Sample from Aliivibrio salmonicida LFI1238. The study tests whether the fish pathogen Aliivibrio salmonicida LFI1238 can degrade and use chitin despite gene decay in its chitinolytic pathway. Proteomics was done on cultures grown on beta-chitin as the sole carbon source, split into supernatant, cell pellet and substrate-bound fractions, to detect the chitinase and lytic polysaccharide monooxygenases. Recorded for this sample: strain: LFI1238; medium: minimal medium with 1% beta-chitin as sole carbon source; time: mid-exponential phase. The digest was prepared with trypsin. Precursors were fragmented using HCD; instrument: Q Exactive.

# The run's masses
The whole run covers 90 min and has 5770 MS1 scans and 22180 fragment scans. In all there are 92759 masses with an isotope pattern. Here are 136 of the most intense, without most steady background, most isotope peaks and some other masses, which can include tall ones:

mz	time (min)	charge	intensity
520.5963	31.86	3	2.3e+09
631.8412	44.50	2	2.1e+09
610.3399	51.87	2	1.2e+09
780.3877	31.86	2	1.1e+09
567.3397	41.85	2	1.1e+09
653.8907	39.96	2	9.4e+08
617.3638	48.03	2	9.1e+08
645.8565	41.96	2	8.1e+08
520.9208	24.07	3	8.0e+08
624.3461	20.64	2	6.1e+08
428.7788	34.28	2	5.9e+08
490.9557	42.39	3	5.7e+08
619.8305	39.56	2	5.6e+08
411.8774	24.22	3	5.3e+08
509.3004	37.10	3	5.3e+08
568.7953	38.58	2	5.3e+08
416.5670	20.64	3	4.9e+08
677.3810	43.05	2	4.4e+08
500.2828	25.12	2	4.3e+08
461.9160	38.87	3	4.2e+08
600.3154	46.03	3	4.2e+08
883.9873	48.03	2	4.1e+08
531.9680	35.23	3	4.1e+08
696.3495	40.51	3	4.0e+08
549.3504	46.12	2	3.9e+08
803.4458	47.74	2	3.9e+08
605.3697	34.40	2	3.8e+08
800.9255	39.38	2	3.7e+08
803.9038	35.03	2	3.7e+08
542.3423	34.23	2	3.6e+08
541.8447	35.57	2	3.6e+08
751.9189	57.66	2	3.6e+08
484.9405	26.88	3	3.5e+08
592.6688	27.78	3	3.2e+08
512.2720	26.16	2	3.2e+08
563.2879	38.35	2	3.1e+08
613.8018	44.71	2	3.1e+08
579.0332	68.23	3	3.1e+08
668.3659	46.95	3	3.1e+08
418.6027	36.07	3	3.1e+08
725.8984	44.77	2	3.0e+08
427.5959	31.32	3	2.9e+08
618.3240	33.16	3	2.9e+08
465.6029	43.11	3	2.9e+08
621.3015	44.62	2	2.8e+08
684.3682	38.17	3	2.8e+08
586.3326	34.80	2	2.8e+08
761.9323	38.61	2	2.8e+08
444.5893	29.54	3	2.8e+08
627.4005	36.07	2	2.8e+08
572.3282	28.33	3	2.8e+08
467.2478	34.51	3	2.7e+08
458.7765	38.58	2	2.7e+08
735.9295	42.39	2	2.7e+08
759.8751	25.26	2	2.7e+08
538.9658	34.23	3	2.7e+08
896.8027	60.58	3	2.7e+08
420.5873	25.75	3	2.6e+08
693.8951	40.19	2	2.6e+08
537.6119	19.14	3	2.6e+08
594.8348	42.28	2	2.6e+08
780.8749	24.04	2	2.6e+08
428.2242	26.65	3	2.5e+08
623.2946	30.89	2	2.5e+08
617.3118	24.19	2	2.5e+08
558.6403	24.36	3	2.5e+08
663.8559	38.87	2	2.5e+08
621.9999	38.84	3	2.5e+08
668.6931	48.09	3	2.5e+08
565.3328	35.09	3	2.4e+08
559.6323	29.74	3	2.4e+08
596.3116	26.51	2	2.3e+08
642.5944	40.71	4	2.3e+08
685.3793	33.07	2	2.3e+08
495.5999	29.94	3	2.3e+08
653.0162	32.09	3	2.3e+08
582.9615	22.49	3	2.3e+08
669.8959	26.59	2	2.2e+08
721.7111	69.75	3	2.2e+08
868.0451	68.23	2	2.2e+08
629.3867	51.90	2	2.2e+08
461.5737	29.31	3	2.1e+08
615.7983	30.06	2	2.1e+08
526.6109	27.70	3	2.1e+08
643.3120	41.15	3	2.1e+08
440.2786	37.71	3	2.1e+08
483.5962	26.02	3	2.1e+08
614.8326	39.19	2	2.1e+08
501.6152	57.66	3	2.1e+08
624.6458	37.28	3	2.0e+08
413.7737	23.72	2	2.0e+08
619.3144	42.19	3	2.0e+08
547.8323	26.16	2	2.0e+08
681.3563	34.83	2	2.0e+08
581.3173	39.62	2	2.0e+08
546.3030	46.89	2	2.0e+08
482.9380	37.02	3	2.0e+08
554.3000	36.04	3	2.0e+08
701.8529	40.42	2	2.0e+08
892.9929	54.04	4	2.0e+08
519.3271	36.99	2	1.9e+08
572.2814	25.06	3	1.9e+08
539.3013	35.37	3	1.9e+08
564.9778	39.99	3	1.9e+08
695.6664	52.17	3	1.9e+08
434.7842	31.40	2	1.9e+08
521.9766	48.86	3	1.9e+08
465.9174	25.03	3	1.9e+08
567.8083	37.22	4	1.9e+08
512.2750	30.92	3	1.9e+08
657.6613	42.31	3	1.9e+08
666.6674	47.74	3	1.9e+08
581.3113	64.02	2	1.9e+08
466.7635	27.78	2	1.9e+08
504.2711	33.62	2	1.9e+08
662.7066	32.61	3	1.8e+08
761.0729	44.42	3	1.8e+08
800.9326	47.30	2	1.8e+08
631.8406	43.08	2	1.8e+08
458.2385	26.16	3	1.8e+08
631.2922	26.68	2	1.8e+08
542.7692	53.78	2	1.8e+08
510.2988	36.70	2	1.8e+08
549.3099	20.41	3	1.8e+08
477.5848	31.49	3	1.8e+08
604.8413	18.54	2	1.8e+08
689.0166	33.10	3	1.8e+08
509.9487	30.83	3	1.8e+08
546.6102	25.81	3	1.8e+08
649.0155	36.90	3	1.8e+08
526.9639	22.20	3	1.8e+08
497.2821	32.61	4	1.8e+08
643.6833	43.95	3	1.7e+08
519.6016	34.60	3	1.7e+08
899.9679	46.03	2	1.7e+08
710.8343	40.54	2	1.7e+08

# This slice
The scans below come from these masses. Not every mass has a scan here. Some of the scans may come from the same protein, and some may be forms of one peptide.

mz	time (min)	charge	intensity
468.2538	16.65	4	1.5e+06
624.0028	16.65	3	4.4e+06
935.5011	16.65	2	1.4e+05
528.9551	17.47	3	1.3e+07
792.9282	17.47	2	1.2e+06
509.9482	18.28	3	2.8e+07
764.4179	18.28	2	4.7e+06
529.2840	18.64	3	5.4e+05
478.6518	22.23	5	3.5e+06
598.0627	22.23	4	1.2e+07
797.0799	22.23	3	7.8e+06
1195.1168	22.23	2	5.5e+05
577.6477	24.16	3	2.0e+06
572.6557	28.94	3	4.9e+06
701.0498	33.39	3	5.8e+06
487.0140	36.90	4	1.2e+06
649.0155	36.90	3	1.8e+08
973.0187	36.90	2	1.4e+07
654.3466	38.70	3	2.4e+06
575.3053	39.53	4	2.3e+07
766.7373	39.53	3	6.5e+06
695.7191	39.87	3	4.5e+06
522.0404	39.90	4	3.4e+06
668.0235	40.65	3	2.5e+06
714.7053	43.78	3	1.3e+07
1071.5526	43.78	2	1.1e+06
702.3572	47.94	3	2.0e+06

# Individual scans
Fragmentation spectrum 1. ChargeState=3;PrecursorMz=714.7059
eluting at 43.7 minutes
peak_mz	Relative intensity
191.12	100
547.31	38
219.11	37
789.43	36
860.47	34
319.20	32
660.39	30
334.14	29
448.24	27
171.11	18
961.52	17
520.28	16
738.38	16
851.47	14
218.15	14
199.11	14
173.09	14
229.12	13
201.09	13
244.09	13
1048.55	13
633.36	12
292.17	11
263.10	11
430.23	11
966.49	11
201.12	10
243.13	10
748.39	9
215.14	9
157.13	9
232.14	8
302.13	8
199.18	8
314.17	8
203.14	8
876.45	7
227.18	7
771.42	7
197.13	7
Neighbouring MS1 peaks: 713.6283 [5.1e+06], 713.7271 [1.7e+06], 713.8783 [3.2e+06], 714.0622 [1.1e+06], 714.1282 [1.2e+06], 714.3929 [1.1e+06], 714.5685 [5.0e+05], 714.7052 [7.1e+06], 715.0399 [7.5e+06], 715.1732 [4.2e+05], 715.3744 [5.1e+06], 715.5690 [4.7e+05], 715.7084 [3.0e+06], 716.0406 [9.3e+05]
Assignments: 218.15 [y2 +AK]; 319.20 [y3 +T]; 448.24 [y4 +E]; 547.31 [y5 +V]; 660.39 [y6 +I]; 789.43 [y7 +E]; 860.47 [y8 +A]; 961.52 [y9 +T]; 1048.55 [y10 +S]; 219.11 [b2 +AF]; 334.14 [b3 +D]; 738.38 [b6 +YKL]; 851.47 [b7 +I]; 966.49 [b8 +D]; 201.12 [y2-17]; 430.23 [y4-18]; 771.42 [y7-18]; 191.12 [a2]; 173.09 [internal TA]; 199.18 [internal LI-28]; 201.09 [internal AE]; 215.14 [internal EI-28]; 227.18 [internal LI]; 229.12 [internal ID]; 243.13 [internal EI]; 244.09 [internal DQ]; 263.10 [internal FD]; 292.17 [internal YK]; 302.13 [internal TAE]; 314.17 [internal AEI]; 520.28 [internal DYKL]
First choice: AFDYKLIDQSTAEIVETAK - 99%
Source protein: Small ribosomal subunit protein uS10 (rpsJ, B6EPS4)

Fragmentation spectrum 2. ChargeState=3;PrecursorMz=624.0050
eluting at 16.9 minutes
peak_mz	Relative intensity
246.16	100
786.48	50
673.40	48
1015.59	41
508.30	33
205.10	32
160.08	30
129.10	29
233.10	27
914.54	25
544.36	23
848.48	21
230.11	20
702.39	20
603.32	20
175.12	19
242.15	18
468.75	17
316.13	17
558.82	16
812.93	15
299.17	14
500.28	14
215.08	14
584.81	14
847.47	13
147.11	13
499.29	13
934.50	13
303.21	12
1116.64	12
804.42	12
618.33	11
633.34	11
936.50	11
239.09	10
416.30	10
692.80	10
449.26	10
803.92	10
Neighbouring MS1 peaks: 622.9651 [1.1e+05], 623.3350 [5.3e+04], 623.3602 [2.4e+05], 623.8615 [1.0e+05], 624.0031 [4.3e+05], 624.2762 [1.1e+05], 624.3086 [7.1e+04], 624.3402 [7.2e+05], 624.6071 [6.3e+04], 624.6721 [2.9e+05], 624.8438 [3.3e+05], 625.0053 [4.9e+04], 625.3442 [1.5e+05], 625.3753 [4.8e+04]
Assignments: 175.12 [y1 +R]; 246.16 [y2 +A]; 603.32 [y5 +NKD]; 702.39 [y6 +V]; 936.50 [y8 +PH]; 468.75 [y8(2+)]; 633.34 [b5]; 847.47 [b7 +LT]; 934.50 [b8 +S]; 584.81 [b10(2+) +PH]; 812.93 [b14(2+)]; 803.92 [b14-18(2+)]; 618.33 [prec-17(3+)]; 804.42 [b14-18(2+) isotope]
First choice: ERFTVLTSPHVNKDAR - 90%
Source protein: Small ribosomal subunit protein uS10 (rpsJ, B6EPS4)

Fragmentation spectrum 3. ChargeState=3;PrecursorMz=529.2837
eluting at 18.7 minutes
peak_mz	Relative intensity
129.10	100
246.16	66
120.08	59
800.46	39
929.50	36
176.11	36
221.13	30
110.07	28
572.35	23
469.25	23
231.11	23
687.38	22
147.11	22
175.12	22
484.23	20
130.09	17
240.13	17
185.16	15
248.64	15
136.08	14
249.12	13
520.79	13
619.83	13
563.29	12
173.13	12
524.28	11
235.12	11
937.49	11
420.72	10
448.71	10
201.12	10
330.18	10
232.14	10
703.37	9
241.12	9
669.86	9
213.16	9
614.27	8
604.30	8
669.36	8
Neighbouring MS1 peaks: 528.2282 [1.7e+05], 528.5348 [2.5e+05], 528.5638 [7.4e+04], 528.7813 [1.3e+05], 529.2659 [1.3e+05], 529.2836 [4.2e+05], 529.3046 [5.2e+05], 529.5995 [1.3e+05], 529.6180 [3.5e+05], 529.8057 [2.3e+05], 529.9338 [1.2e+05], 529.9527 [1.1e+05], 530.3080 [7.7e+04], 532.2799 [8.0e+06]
Assignments: 175.12 [y1 +R]; 246.16 [y2 +A]; 604.30 [y5 +N(+0.98)KD]; 703.37 [y6 +V]; 420.72 [y7(2+) +H]; 937.49 [y8 +P]; 469.25 [y8(2+)]; 563.29 [y10(2+) +TS]; 619.83 [y11(2+) +L]; 669.36 [y12(2+) +V]; 249.12 [b2 +FT]; 231.11 [b2-18]; 330.18 [b3-18]; 221.13 [a2]; 173.13 [internal TV-28]; 185.16 [internal VL-28]; 201.12 [internal TV]; 213.16 [internal VL]; 235.12 [internal PH]; 110.07 [Imm-H]; 120.08 [Imm-F]; 669.86 [y12(2+) isotope]
First choice: FTVLTSPHVN(+0.98)KDAR - 95%
Source protein: Small ribosomal subunit protein uS10 (rpsJ, B6EPS4)

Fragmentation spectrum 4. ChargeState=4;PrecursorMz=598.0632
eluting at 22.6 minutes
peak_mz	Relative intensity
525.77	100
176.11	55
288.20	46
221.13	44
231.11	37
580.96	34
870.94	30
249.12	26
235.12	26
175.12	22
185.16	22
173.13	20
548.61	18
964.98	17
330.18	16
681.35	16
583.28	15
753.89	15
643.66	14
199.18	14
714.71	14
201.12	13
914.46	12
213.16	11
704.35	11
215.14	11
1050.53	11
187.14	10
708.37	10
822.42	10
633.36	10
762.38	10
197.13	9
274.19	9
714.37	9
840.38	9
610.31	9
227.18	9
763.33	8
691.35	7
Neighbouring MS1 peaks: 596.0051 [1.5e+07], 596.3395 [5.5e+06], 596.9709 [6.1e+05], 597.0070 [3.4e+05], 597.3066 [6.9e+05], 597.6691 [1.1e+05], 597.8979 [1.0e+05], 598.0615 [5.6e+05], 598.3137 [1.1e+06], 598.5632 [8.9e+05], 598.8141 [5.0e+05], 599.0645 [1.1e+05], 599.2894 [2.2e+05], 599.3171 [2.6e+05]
Compared with scan 3, this peptide measures about 803.39 Da heavier. The peaks in common include scan 3's b2 and y1. Moved by the same mass, divided by the ion's charge: that scan's y7(2+) to 822.42 (y13(2+) here), y8(2+) to 870.94 (y14(2+) here), y10(2+) to 964.98 (y16(2+) here).
Assignments: 175.12 [y1 +R]; 288.20 [y2 +I]; 708.37 [y5 +QYE]; 1050.53 [y8 +ARD]; 525.77 [y8(2+)]; 583.28 [y9(2+) +D]; 704.35 [y11(2+) +NK]; 753.89 [y12(2+) +V]; 822.42 [y13(2+) +H]; 548.61 [y13(3+)]; 870.94 [y14(2+) +P]; 580.96 [y14(3+)]; 914.46 [y15(2+) +S]; 964.98 [y16(2+) +T]; 643.66 [y16(3+)]; 681.35 [y17(3+) +L]; 714.37 [y18(3+) +V]; 249.12 [b2 +FT]; 231.11 [b2-18]; 330.18 [b3-18]; 221.13 [a2]; 173.13 [internal TV-28]; 185.16 [internal VL-28]; 187.14 [internal LT-28]; 197.13 [internal LT-18]; 201.12 [internal TV]; 213.16 [internal VL]; 215.14 [internal LT]; 235.12 [internal PH]; 691.35 [internal PHVNKD]; 714.71 [y18(3+) isotope]
First choice: FTVLTSPHVNKDARDQYEIR - 99%
Source protein: Small ribosomal subunit protein uS10 (rpsJ, B6EPS4)

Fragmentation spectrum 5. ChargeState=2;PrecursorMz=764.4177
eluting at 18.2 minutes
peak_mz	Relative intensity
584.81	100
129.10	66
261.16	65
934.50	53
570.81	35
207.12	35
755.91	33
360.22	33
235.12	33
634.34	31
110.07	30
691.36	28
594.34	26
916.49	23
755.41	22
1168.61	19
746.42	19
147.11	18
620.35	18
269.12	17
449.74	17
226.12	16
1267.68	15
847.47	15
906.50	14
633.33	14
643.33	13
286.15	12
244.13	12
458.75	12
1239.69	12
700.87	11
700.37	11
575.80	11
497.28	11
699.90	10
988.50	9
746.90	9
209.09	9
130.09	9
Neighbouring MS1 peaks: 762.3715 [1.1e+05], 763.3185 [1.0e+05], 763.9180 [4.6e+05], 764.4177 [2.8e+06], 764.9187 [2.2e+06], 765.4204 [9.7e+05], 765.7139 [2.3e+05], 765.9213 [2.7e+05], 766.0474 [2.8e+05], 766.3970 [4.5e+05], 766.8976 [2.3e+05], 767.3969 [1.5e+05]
Against scan 2, this peptide measures about 342.17 Da lighter. Shared peaks include scan 2's b5, b7, b8 and b10(2+). Moved by the same mass: scan 2's y5 to 261.16 (y2 here), y6 to 360.22 (y3 here), y8 to 594.34 (y5 here).
Assignments: 147.11 [y1 +K]; 261.16 [y2 +N]; 360.22 [y3 +V]; 497.28 [y4 +H]; 594.34 [y5 +P]; 699.90 [y12(2+)]; 286.15 [b2 +ER]; 633.33 [b5 +FTV]; 746.42 [b6 +L]; 847.47 [b7 +T]; 934.50 [b8 +S]; 1168.61 [b10 +PH]; 584.81 [b10(2+)]; 1267.68 [b11 +V]; 634.34 [b11(2+)]; 691.36 [b12(2+) +N]; 129.10 [y1-18]; 130.09 [y1-17]; 244.13 [y2-17]; 269.12 [b2-17]; 916.49 [b8-18]; 458.75 [b8-18(2+)]; 575.80 [b10-18(2+)]; 906.50 [a8]; 1239.69 [a11]; 755.41 [prec-18(2+)]; 755.91 [prec-17(2+)]; 207.12 [internal PH-28]; 235.12 [internal PH]; 110.07 [Imm-H]
First choice: ERFTVLTSPHVNK - 99%
Source protein: Small ribosomal subunit protein uS10 (rpsJ, B6EPS4)

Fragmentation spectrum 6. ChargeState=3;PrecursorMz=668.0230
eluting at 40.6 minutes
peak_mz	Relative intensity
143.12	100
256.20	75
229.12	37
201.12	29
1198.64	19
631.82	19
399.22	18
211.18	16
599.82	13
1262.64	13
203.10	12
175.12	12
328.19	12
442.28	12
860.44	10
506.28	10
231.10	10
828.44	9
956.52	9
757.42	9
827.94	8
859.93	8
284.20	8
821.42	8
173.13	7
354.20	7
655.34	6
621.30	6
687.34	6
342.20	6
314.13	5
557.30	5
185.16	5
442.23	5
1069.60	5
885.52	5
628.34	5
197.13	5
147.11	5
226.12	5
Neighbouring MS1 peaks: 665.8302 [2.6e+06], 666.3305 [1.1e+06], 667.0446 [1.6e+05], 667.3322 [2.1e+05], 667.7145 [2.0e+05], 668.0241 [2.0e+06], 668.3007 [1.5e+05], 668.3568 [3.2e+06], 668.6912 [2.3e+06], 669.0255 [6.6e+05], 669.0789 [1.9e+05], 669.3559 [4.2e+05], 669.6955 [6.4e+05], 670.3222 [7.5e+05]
Assignments: 175.12 [y1 +R]; 506.28 [y4 +ALM(+15.99)]; 621.30 [y5 +D]; 821.42 [y7 +TV]; 1262.64 [y11]; 631.82 [y11(2+)]; 859.93 [y15(2+)]; 284.20 [b2 +(+57.02)-LI]; 399.22 [b3 +D]; 442.28 [y4-64]; 557.30 [y5-64]; 757.42 [y7-64]; 885.52 [y8-64]; 1198.64 [y11-64]; 599.82 [y11-64(2+)]; 687.34 [y12-18(2+)]; 827.94 [y15-64(2+)]; 143.12 [a1]; 256.20 [a2]; 173.13 [internal TV-28]; 201.12 [internal TV]; 229.12 [internal ID]; 314.13 [internal PTD]; 328.19 [internal DIV]; 342.20 [internal IDI]; 442.23 [internal PTDK]; 828.44 [y15-64(2+) isotope]; 860.44 [y15(2+) isotope]
First choice: (+57.02)-LIDIVEPTDKTVDALM(+15.99)R - 35%
Source protein: Small ribosomal subunit protein uS10 (rpsJ, B6EPS4), if the peptide is right

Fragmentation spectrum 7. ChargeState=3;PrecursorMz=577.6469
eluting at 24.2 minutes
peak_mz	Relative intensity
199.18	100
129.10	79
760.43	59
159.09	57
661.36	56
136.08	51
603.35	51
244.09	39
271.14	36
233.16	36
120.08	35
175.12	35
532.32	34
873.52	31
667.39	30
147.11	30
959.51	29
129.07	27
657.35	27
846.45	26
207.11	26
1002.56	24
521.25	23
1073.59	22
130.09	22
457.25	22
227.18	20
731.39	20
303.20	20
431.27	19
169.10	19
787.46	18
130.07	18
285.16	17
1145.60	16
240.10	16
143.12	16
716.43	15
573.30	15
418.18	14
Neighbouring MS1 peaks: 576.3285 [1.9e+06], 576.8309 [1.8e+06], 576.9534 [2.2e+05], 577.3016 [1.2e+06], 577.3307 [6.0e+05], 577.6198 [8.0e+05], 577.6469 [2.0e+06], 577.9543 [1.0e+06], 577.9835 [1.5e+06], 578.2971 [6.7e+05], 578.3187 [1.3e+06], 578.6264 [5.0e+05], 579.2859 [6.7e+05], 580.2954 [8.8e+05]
Assignments: 175.12 [y1 +R]; 431.27 [y3 +AK(+57.02)]; 532.32 [y4 +T]; 661.36 [y5 +E]; 760.43 [y6 +V]; 873.52 [y7 +I]; 1002.56 [y8 +E]; 1073.59 [y9 +A]; 227.18 [b2 +LI]; 199.18 [a2]
First choice: LIDQSTAEIVETAK(+57.02)R - 75%
Source protein: Small ribosomal subunit protein uS10 (rpsJ, B6EPS4), if the peptide is right

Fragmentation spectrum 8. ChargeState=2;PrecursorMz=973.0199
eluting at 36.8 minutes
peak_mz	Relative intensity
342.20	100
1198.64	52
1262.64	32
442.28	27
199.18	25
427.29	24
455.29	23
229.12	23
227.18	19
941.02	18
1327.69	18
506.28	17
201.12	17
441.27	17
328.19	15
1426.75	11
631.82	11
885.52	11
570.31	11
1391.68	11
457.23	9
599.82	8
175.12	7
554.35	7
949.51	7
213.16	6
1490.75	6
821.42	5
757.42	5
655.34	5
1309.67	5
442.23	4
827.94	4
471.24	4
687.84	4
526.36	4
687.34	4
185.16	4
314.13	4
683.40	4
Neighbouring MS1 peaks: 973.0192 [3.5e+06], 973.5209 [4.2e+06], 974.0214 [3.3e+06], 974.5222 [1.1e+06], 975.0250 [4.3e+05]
Assignments: 175.12 [y1 +R]; 506.28 [y4 +ALM(+15.99)]; 821.42 [y7 +TVD]; 949.51 [y8 +K]; 1262.64 [y11 +PTD]; 631.82 [y11(2+)]; 1391.68 [y12 +E]; 1490.75 [y13 +V]; 227.18 [b2 +LI]; 342.20 [b3 +D]; 455.29 [b4 +I]; 554.35 [b5 +V]; 683.40 [b6 +E]; 442.28 [y4-64]; 757.42 [y7-64]; 885.52 [y8-64]; 1198.64 [y11-64]; 599.82 [y11-64(2+)]; 1327.69 [y12-64]; 687.34 [y12-18(2+)]; 1426.75 [y13-64]; 199.18 [a2]; 427.29 [a4]; 526.36 [a5]; 941.02 [prec-64(2+)]; 185.16 [internal IV-28]; 201.12 [internal TV]; 213.16 [internal IV]; 229.12 [internal ID]; 314.13 [internal PTD]; 328.19 [internal DIV]; 441.27 [internal IDIV]; 442.23 [internal PTDK]; 457.23 [internal DIVE]; 687.84 [y12-18(2+) isotope]
First choice: LIDIVEPTDKTVDALM(+15.99)R - 99%
Source protein: Small ribosomal subunit protein uS10 (rpsJ, B6EPS4)

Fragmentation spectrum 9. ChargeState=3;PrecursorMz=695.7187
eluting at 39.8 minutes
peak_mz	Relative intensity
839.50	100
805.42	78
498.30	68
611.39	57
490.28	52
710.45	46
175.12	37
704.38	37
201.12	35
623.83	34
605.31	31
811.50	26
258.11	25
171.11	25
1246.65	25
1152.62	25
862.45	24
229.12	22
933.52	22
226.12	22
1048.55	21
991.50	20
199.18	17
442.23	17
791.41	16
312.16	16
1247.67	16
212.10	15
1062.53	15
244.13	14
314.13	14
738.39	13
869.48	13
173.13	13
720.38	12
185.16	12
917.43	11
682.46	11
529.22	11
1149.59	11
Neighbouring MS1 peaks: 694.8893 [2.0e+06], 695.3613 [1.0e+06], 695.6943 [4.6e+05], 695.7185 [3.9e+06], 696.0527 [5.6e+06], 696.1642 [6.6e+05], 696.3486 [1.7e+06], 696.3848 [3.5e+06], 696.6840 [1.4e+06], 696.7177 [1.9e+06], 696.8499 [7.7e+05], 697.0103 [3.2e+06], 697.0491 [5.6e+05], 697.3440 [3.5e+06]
Assignments: 175.12 [y1 +R]; 490.28 [y4 +ALM]; 605.31 [y5 +D]; 704.38 [y6 +V]; 805.42 [y7 +T]; 933.52 [y8 +K]; 1048.55 [y9 +D]; 1149.59 [y10 +T]; 1246.65 [y11 +P]; 623.83 [y11(2+)]; 498.30 [b4]; 611.39 [b5 +I]; 710.45 [b6 +V]; 839.50 [b7 +E]; 1152.62 [b10 +PTD]; 682.46 [a6]; 811.50 [a7]; 173.13 [internal TV-28]; 201.12 [internal TV]; 229.12 [internal ID]; 244.13 [internal DK]; 314.13 [internal PTD]; 442.23 [internal PTDK]
First choice: RLIDIVEPTDKTVDALMR - 99%
Source protein: Small ribosomal subunit protein uS10 (rpsJ, B6EPS4)

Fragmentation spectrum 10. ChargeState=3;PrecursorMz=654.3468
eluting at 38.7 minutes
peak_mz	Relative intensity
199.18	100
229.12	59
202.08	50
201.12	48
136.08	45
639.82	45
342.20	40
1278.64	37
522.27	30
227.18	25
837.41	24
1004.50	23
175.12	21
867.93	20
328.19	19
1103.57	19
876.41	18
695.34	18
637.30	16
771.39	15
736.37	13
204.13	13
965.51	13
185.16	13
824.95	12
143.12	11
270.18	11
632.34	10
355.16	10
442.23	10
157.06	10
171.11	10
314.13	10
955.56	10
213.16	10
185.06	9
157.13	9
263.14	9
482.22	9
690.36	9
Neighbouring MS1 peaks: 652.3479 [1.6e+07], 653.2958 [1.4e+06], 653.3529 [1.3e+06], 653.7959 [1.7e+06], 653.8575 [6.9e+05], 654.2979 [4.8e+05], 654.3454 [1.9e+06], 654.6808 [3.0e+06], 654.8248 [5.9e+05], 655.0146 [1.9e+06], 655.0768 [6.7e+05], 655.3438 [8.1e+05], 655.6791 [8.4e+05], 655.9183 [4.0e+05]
Relative to scan 8, this peptide measures about 15.99 Da heavier. Recurring here: that scan's b2, b3 and y1. Moved by the same mass, divided by the ion's charge: scan 8's y4 to 522.27, y7 to 837.41, y8 to 965.51, y11 to 1278.64, y11(2+) to 639.82.
Assignments: 175.12 [y1 +R]; 522.27 [y4 +ALM(+31.99)]; 637.30 [y5 +D]; 736.37 [y6 +V]; 837.41 [y7 +T]; 965.51 [y8 +K]; 1278.64 [y11 +PTD]; 639.82 [y11(2+)]; 867.93 [y15(2+)]; 227.18 [b2 +LI]; 342.20 [b3 +D]; 695.34 [y12-18(2+)]; 199.18 [a2]; 185.16 [internal IV-28]; 201.12 [internal TV]; 213.16 [internal IV]; 229.12 [internal ID]; 314.13 [internal PTD]; 328.19 [internal DIV]; 442.23 [internal PTDK]
First choice: LIDIVEPTDKTVDALM(+31.99)R - 85%
Source protein: Small ribosomal subunit protein uS10 (rpsJ, B6EPS4)

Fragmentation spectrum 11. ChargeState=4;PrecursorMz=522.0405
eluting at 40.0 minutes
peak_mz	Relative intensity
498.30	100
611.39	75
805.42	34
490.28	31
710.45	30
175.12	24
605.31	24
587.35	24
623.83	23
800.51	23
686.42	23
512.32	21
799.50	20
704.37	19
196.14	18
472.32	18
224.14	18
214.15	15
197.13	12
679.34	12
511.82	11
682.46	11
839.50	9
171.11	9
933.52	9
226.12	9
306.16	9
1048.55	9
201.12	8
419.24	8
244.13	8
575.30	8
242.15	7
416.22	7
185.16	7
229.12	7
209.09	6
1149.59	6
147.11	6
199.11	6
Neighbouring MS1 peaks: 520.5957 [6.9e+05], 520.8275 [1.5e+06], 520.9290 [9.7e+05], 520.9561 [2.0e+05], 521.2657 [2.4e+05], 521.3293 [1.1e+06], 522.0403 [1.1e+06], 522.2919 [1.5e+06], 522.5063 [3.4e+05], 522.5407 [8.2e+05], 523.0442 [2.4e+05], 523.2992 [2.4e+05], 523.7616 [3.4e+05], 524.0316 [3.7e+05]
Same neutral mass as scan 9, in a different charge state and at about the same time. Recurring here: that scan's y4, y5, y6, y7, y8, y9, y10 and y11(2+).
Assignments: 175.12 [y1 +R]; 306.16 [y2 +M]; 419.24 [y3 +L]; 490.28 [y4 +A]; 605.31 [y5 +D]; 704.37 [y6 +V]; 805.42 [y7 +T]; 933.52 [y8 +K]; 1048.55 [y9 +D]; 1149.59 [y10 +T]; 575.30 [y10(2+)]; 623.83 [y11(2+) +P]; 416.22 [y11(3+)]; 498.30 [b4]; 611.39 [b5 +I]; 710.45 [b6 +V]; 839.50 [b7 +E]; 679.34 [y12-18(2+)]; 682.46 [a6]; 171.11 [internal PT-28]; 199.11 [internal PT]; 201.12 [internal TV]; 229.12 [internal ID]; 244.13 [internal DK]
First choice: RLIDIVEPTDKTVDALMR - 99%
Source protein: Small ribosomal subunit protein uS10 (rpsJ, B6EPS4)

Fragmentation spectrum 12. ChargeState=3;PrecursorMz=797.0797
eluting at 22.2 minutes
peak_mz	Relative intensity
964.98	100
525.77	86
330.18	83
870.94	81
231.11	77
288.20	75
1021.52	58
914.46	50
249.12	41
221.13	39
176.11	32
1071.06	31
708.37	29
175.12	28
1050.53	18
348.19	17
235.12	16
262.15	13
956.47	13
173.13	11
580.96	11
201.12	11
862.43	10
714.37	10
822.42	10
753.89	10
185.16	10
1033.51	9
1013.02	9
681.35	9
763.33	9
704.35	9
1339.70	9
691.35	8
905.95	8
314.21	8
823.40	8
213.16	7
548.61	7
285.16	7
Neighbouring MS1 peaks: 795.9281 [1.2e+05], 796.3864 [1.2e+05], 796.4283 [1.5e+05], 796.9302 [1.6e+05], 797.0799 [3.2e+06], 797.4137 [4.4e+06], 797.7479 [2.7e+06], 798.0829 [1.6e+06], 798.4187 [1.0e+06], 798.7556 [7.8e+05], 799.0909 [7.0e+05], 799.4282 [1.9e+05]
The same neutral mass as scan 4, in a different charge state and at about the same time. Shared peaks include that scan's y11(2+), y12(2+), y13(2+), y14(2+), y15(2+), y16(2+), y17(3+) and y18(3+).
Assignments: 175.12 [y1 +R]; 288.20 [y2 +I]; 708.37 [y5 +QYE]; 823.40 [y6 +D]; 1050.53 [y8 +AR]; 525.77 [y8(2+)]; 704.35 [y11(2+) +NKD]; 753.89 [y12(2+) +V]; 822.42 [y13(2+) +H]; 870.94 [y14(2+) +P]; 914.46 [y15(2+) +S]; 964.98 [y16(2+) +T]; 1021.52 [y17(2+) +L]; 681.35 [y17(3+)]; 1071.06 [y18(2+) +V]; 714.37 [y18(3+)]; 249.12 [b2 +FT]; 348.19 [b3 +V]; 1339.70 [b12]; 1033.51 [y8-17]; 862.43 [y14-17(2+)]; 905.95 [y15-17(2+)]; 956.47 [y16-17(2+)]; 1013.02 [y17-17(2+)]; 231.11 [b2-18]; 330.18 [b3-18]; 221.13 [a2]; 173.13 [internal TV-28]; 185.16 [internal VL-28]; 201.12 [internal TV]; 213.16 [internal VL]; 235.12 [internal PH]; 314.21 [internal TVL]; 691.35 [internal PHVNKD]
First choice: FTVLTSPHVNKDARDQYEIR - 99%
Source protein: Small ribosomal subunit protein uS10 (rpsJ, B6EPS4)

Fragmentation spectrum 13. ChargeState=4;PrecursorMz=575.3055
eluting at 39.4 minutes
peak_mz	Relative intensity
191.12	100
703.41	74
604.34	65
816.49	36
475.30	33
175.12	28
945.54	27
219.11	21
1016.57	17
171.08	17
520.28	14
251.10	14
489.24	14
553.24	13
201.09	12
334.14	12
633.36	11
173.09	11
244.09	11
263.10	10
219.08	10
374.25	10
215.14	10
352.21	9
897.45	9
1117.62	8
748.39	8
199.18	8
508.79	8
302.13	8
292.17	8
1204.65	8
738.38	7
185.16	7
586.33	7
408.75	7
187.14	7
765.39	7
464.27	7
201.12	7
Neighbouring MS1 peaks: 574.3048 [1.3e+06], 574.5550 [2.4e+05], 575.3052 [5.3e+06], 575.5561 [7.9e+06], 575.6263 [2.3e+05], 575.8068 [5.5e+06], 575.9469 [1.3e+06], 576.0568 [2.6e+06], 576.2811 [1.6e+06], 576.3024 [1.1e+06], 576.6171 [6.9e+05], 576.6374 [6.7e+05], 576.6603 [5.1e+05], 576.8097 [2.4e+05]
Compared with scan 1, this peptide measures about 156.10 Da heavier. The peaks in common include that scan's b2, b3 and b6. Shifted by that mass: that scan's y2 to 374.25 (y3 here), y3 to 475.30 (y4 here), y4 to 604.34 (y5 here), y5 to 703.41 (y6 here), y6 to 816.49 (y7 here).
Assignments: 175.12 [y1 +R]; 374.25 [y3 +AK]; 475.30 [y4 +T]; 604.34 [y5 +E]; 703.41 [y6 +V]; 352.21 [y6(2+)]; 816.49 [y7 +I]; 408.75 [y7(2+)]; 945.54 [y8 +E]; 1016.57 [y9 +A]; 508.79 [y9(2+)]; 1117.62 [y10 +T]; 1204.65 [y11 +S]; 219.11 [b2 +AF]; 334.14 [b3 +D]; 738.38 [b6 +YKL]; 586.33 [y5-18]; 464.27 [y8-18(2+)]; 191.12 [a2]; 173.09 [internal TA]; 201.09 [internal AE]; 244.09 [internal DQ]; 263.10 [internal FD]; 292.17 [internal YK]; 302.13 [internal TAE]; 520.28 [internal DYKL]
First choice: AFDYKLIDQSTAEIVETAKR - 99%
Source protein: Small ribosomal subunit protein uS10 (rpsJ, B6EPS4)

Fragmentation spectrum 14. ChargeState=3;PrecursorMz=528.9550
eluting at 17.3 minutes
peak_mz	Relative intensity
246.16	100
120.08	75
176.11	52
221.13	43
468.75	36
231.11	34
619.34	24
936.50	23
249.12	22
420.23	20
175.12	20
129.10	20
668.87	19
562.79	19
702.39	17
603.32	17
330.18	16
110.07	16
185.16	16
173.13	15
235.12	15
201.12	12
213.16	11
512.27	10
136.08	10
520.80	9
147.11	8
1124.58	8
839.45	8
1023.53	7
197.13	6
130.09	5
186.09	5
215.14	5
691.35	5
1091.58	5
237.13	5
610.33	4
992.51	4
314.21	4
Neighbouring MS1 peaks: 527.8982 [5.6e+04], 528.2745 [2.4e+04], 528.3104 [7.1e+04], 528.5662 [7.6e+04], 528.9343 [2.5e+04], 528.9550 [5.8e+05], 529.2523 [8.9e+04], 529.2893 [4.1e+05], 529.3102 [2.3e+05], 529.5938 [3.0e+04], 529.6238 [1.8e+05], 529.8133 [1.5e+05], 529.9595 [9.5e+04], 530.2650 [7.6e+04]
Against scan 3, this peptide measures about 0.99 Da lighter. Shared peaks include scan 3's b2, y1 and y2. Shifted by that mass, divided by the ion's charge: that scan's y5 to 603.32, y6 to 702.39, y7(2+) to 420.23, y8 to 936.50, y8(2+) to 468.75.
Assignments: 175.12 [y1 +R]; 246.16 [y2 +A]; 603.32 [y5 +NKD]; 702.39 [y6 +V]; 839.45 [y7 +H]; 420.23 [y7(2+)]; 936.50 [y8 +P]; 468.75 [y8(2+)]; 1023.53 [y9 +S]; 512.27 [y9(2+)]; 1124.58 [y10 +T]; 562.79 [y10(2+)]; 619.34 [y11(2+) +L]; 668.87 [y12(2+) +V]; 249.12 [b2 +FT]; 610.33 [y11-18(2+)]; 231.11 [b2-18]; 330.18 [b3-18]; 221.13 [a2]; 173.13 [internal TV-28]; 185.16 [internal VL-28]; 197.13 [internal LT-18]; 201.12 [internal TV]; 213.16 [internal VL]; 215.14 [internal LT]; 235.12 [internal PH]; 237.13 [internal HV]; 314.21 [internal TVL]; 691.35 [internal PHVNKD]; 110.07 [Imm-H]; 120.08 [Imm-F]
First choice: FTVLTSPHVNKDAR - 99%
Source protein: Small ribosomal subunit protein uS10 (rpsJ, B6EPS4)

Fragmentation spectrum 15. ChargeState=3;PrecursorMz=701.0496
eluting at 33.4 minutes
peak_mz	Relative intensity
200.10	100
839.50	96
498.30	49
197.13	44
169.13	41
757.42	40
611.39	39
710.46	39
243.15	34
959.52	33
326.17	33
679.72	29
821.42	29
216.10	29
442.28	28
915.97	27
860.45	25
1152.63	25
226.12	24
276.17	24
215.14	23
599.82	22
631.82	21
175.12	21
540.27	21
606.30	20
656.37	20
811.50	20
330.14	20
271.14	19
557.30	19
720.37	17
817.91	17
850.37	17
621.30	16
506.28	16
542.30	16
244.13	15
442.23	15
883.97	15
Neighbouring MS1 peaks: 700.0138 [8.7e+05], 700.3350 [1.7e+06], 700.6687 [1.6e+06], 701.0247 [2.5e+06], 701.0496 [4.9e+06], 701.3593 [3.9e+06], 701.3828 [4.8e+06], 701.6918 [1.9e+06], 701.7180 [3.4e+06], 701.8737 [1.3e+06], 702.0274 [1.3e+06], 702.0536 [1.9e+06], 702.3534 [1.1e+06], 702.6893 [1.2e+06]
Compared with scan 9, this peptide measures about 15.99 Da heavier. Recurring here: scan 9's b4, b5, b6, b7, b10 and y1. Shifted by that mass, divided by the ion's charge: that scan's y4 to 506.28, y5 to 621.30, y6 to 720.37, y7 to 821.42, y11(2+) to 631.82.
Assignments: 175.12 [y1 +R]; 506.28 [y4 +ALM(+15.99)]; 621.30 [y5 +D]; 720.37 [y6 +V]; 821.42 [y7 +T]; 631.82 [y11(2+)]; 498.30 [b4]; 611.39 [b5 +I]; 710.46 [b6 +V]; 839.50 [b7 +E]; 1152.63 [b10 +PTD]; 442.28 [y4-64]; 557.30 [y5-64]; 656.37 [y6-64]; 757.42 [y7-64]; 599.82 [y11-64(2+)]; 811.50 [a7]; 679.72 [prec-64(3+)]; 326.17 [internal VEP]; 442.23 [internal PTDK]
First choice: RLIDIVEPTDKTVDALM(+15.99)R - 99%
Source protein: Small ribosomal subunit protein uS10 (rpsJ, B6EPS4)

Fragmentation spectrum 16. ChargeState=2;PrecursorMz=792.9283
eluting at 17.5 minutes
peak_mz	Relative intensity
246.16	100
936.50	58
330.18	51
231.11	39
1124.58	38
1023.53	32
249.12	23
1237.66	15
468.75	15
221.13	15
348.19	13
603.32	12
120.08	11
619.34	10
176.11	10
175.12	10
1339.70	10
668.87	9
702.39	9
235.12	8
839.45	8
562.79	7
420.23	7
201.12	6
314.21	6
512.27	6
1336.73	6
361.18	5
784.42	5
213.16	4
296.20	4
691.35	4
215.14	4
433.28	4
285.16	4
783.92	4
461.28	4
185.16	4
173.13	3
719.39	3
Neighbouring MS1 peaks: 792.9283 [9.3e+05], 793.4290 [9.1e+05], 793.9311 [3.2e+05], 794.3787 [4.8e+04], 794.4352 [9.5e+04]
The same neutral mass as scan 14, at another charge and at about the same time. Shared peaks include scan 14's y8, y8(2+), y9, y9(2+), y10, y10(2+), y11(2+) and y12(2+).
Assignments: 175.12 [y1 +R]; 246.16 [y2 +A]; 361.18 [y3 +D]; 603.32 [y5 +NK]; 702.39 [y6 +V]; 839.45 [y7 +H]; 420.23 [y7(2+)]; 936.50 [y8 +P]; 468.75 [y8(2+)]; 1023.53 [y9 +S]; 512.27 [y9(2+)]; 1124.58 [y10 +T]; 562.79 [y10(2+)]; 1237.66 [y11 +L]; 619.34 [y11(2+)]; 1336.73 [y12 +V]; 668.87 [y12(2+)]; 719.39 [y13(2+) +T]; 249.12 [b2 +FT]; 348.19 [b3 +V]; 461.28 [b4 +L]; 1339.70 [b12]; 231.11 [b2-18]; 330.18 [b3-18]; 221.13 [a2]; 433.28 [a4]; 783.92 [prec-18(2+)]; 173.13 [internal TV-28]; 185.16 [internal VL-28]; 201.12 [internal TV]; 213.16 [internal VL]; 215.14 [internal LT]; 235.12 [internal PH]; 296.20 [internal TVL-18]; 314.21 [internal TVL]; 691.35 [internal PHVNKD]; 120.08 [Imm-F]; 784.42 [prec-18(2+) isotope]
First choice: FTVLTSPHVNKDAR - 99%
Source protein: Small ribosomal subunit protein uS10 (rpsJ, B6EPS4)

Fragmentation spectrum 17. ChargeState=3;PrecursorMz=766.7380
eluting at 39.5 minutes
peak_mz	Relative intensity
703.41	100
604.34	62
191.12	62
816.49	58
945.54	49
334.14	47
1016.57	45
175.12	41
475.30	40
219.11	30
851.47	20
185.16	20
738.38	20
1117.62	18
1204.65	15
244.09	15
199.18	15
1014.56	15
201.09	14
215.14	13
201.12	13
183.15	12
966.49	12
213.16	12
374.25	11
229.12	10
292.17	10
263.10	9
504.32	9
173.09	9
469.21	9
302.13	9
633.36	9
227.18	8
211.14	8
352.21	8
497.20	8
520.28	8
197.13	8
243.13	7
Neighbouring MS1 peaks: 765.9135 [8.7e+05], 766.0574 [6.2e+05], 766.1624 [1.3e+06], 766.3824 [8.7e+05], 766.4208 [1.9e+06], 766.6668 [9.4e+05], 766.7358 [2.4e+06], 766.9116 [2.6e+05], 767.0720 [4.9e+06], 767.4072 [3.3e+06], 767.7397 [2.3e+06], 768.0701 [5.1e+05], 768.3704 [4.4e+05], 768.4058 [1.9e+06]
Same neutral mass as scan 13, in a different charge state and at about the same time. Shared peaks include scan 13's y5, y6, y6(2+), y7, y8, y9, y10 and y11.
Assignments: 175.12 [y1 +R]; 374.25 [y3 +AK]; 475.30 [y4 +T]; 604.34 [y5 +E]; 703.41 [y6 +V]; 352.21 [y6(2+)]; 816.49 [y7 +I]; 945.54 [y8 +E]; 1016.57 [y9 +A]; 1117.62 [y10 +T]; 1204.65 [y11 +S]; 219.11 [b2 +AF]; 334.14 [b3 +D]; 497.20 [b4 +Y]; 738.38 [b6 +KL]; 851.47 [b7 +I]; 966.49 [b8 +D]; 191.12 [a2]; 469.21 [a4]; 173.09 [internal TA]; 185.16 [internal IV-28]; 199.18 [internal LI-28]; 201.09 [internal AE]; 201.12 [internal ID-28]; 213.16 [internal IV]; 215.14 [internal EI-28]; 227.18 [internal LI]; 229.12 [internal ID]; 243.13 [internal EI]; 244.09 [internal DQ]; 263.10 [internal FD]; 292.17 [internal YK]; 302.13 [internal TAE]; 520.28 [internal DYKL]
First choice: AFDYKLIDQSTAEIVETAKR - 99%
Source protein: Small ribosomal subunit protein uS10 (rpsJ, B6EPS4)

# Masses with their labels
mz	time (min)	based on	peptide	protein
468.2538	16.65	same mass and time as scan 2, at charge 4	ERFTVLTSPHVNKDAR	rpsJ
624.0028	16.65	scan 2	ERFTVLTSPHVNKDAR	rpsJ
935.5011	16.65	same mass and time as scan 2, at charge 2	ERFTVLTSPHVNKDAR	rpsJ
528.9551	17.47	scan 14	FTVLTSPHVNKDAR	rpsJ
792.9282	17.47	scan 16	FTVLTSPHVNKDAR	rpsJ
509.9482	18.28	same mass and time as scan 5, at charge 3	ERFTVLTSPHVNK	rpsJ
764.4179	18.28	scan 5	ERFTVLTSPHVNK	rpsJ
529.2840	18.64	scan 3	FTVLTSPHVN(+0.98)KDAR	rpsJ
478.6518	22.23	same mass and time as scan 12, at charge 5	FTVLTSPHVNKDARDQYEIR	rpsJ
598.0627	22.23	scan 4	FTVLTSPHVNKDARDQYEIR	rpsJ
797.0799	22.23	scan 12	FTVLTSPHVNKDARDQYEIR	rpsJ
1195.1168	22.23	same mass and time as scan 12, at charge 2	FTVLTSPHVNKDARDQYEIR	rpsJ
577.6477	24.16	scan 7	LIDQSTAEIVETAK(+57.02)R (uncertain)	rpsJ, if the peptide is right
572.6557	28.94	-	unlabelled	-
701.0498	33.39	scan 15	RLIDIVEPTDKTVDALM(+15.99)R	rpsJ
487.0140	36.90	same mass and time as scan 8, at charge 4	LIDIVEPTDKTVDALM(+15.99)R	rpsJ
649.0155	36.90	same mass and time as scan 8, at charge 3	LIDIVEPTDKTVDALM(+15.99)R	rpsJ
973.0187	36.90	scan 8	LIDIVEPTDKTVDALM(+15.99)R	rpsJ
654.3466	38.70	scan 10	LIDIVEPTDKTVDALM(+31.99)R	rpsJ
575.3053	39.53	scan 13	AFDYKLIDQSTAEIVETAKR	rpsJ
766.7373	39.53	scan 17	AFDYKLIDQSTAEIVETAKR	rpsJ
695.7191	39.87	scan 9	RLIDIVEPTDKTVDALMR	rpsJ
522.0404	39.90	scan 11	RLIDIVEPTDKTVDALMR	rpsJ
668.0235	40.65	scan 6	(+57.02)-LIDIVEPTDKTVDALM(+15.99)R (only a guess)	rpsJ, if the peptide is right
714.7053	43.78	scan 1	AFDYKLIDQSTAEIVETAK	rpsJ
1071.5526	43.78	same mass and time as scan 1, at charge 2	AFDYKLIDQSTAEIVETAK	rpsJ
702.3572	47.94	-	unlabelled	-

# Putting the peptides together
- Scans 1, 2, 3, 4, 5, 8, 9, 10, 11, 12, 13, 14, 15, 16 and 17: 8 peptides of Small ribosomal subunit protein uS10 (rpsJ, B6EPS4). These scans cover residues 12-31, 47-68 and 72-89 of its 103 residues. Scans 6 and 7 may belong here too.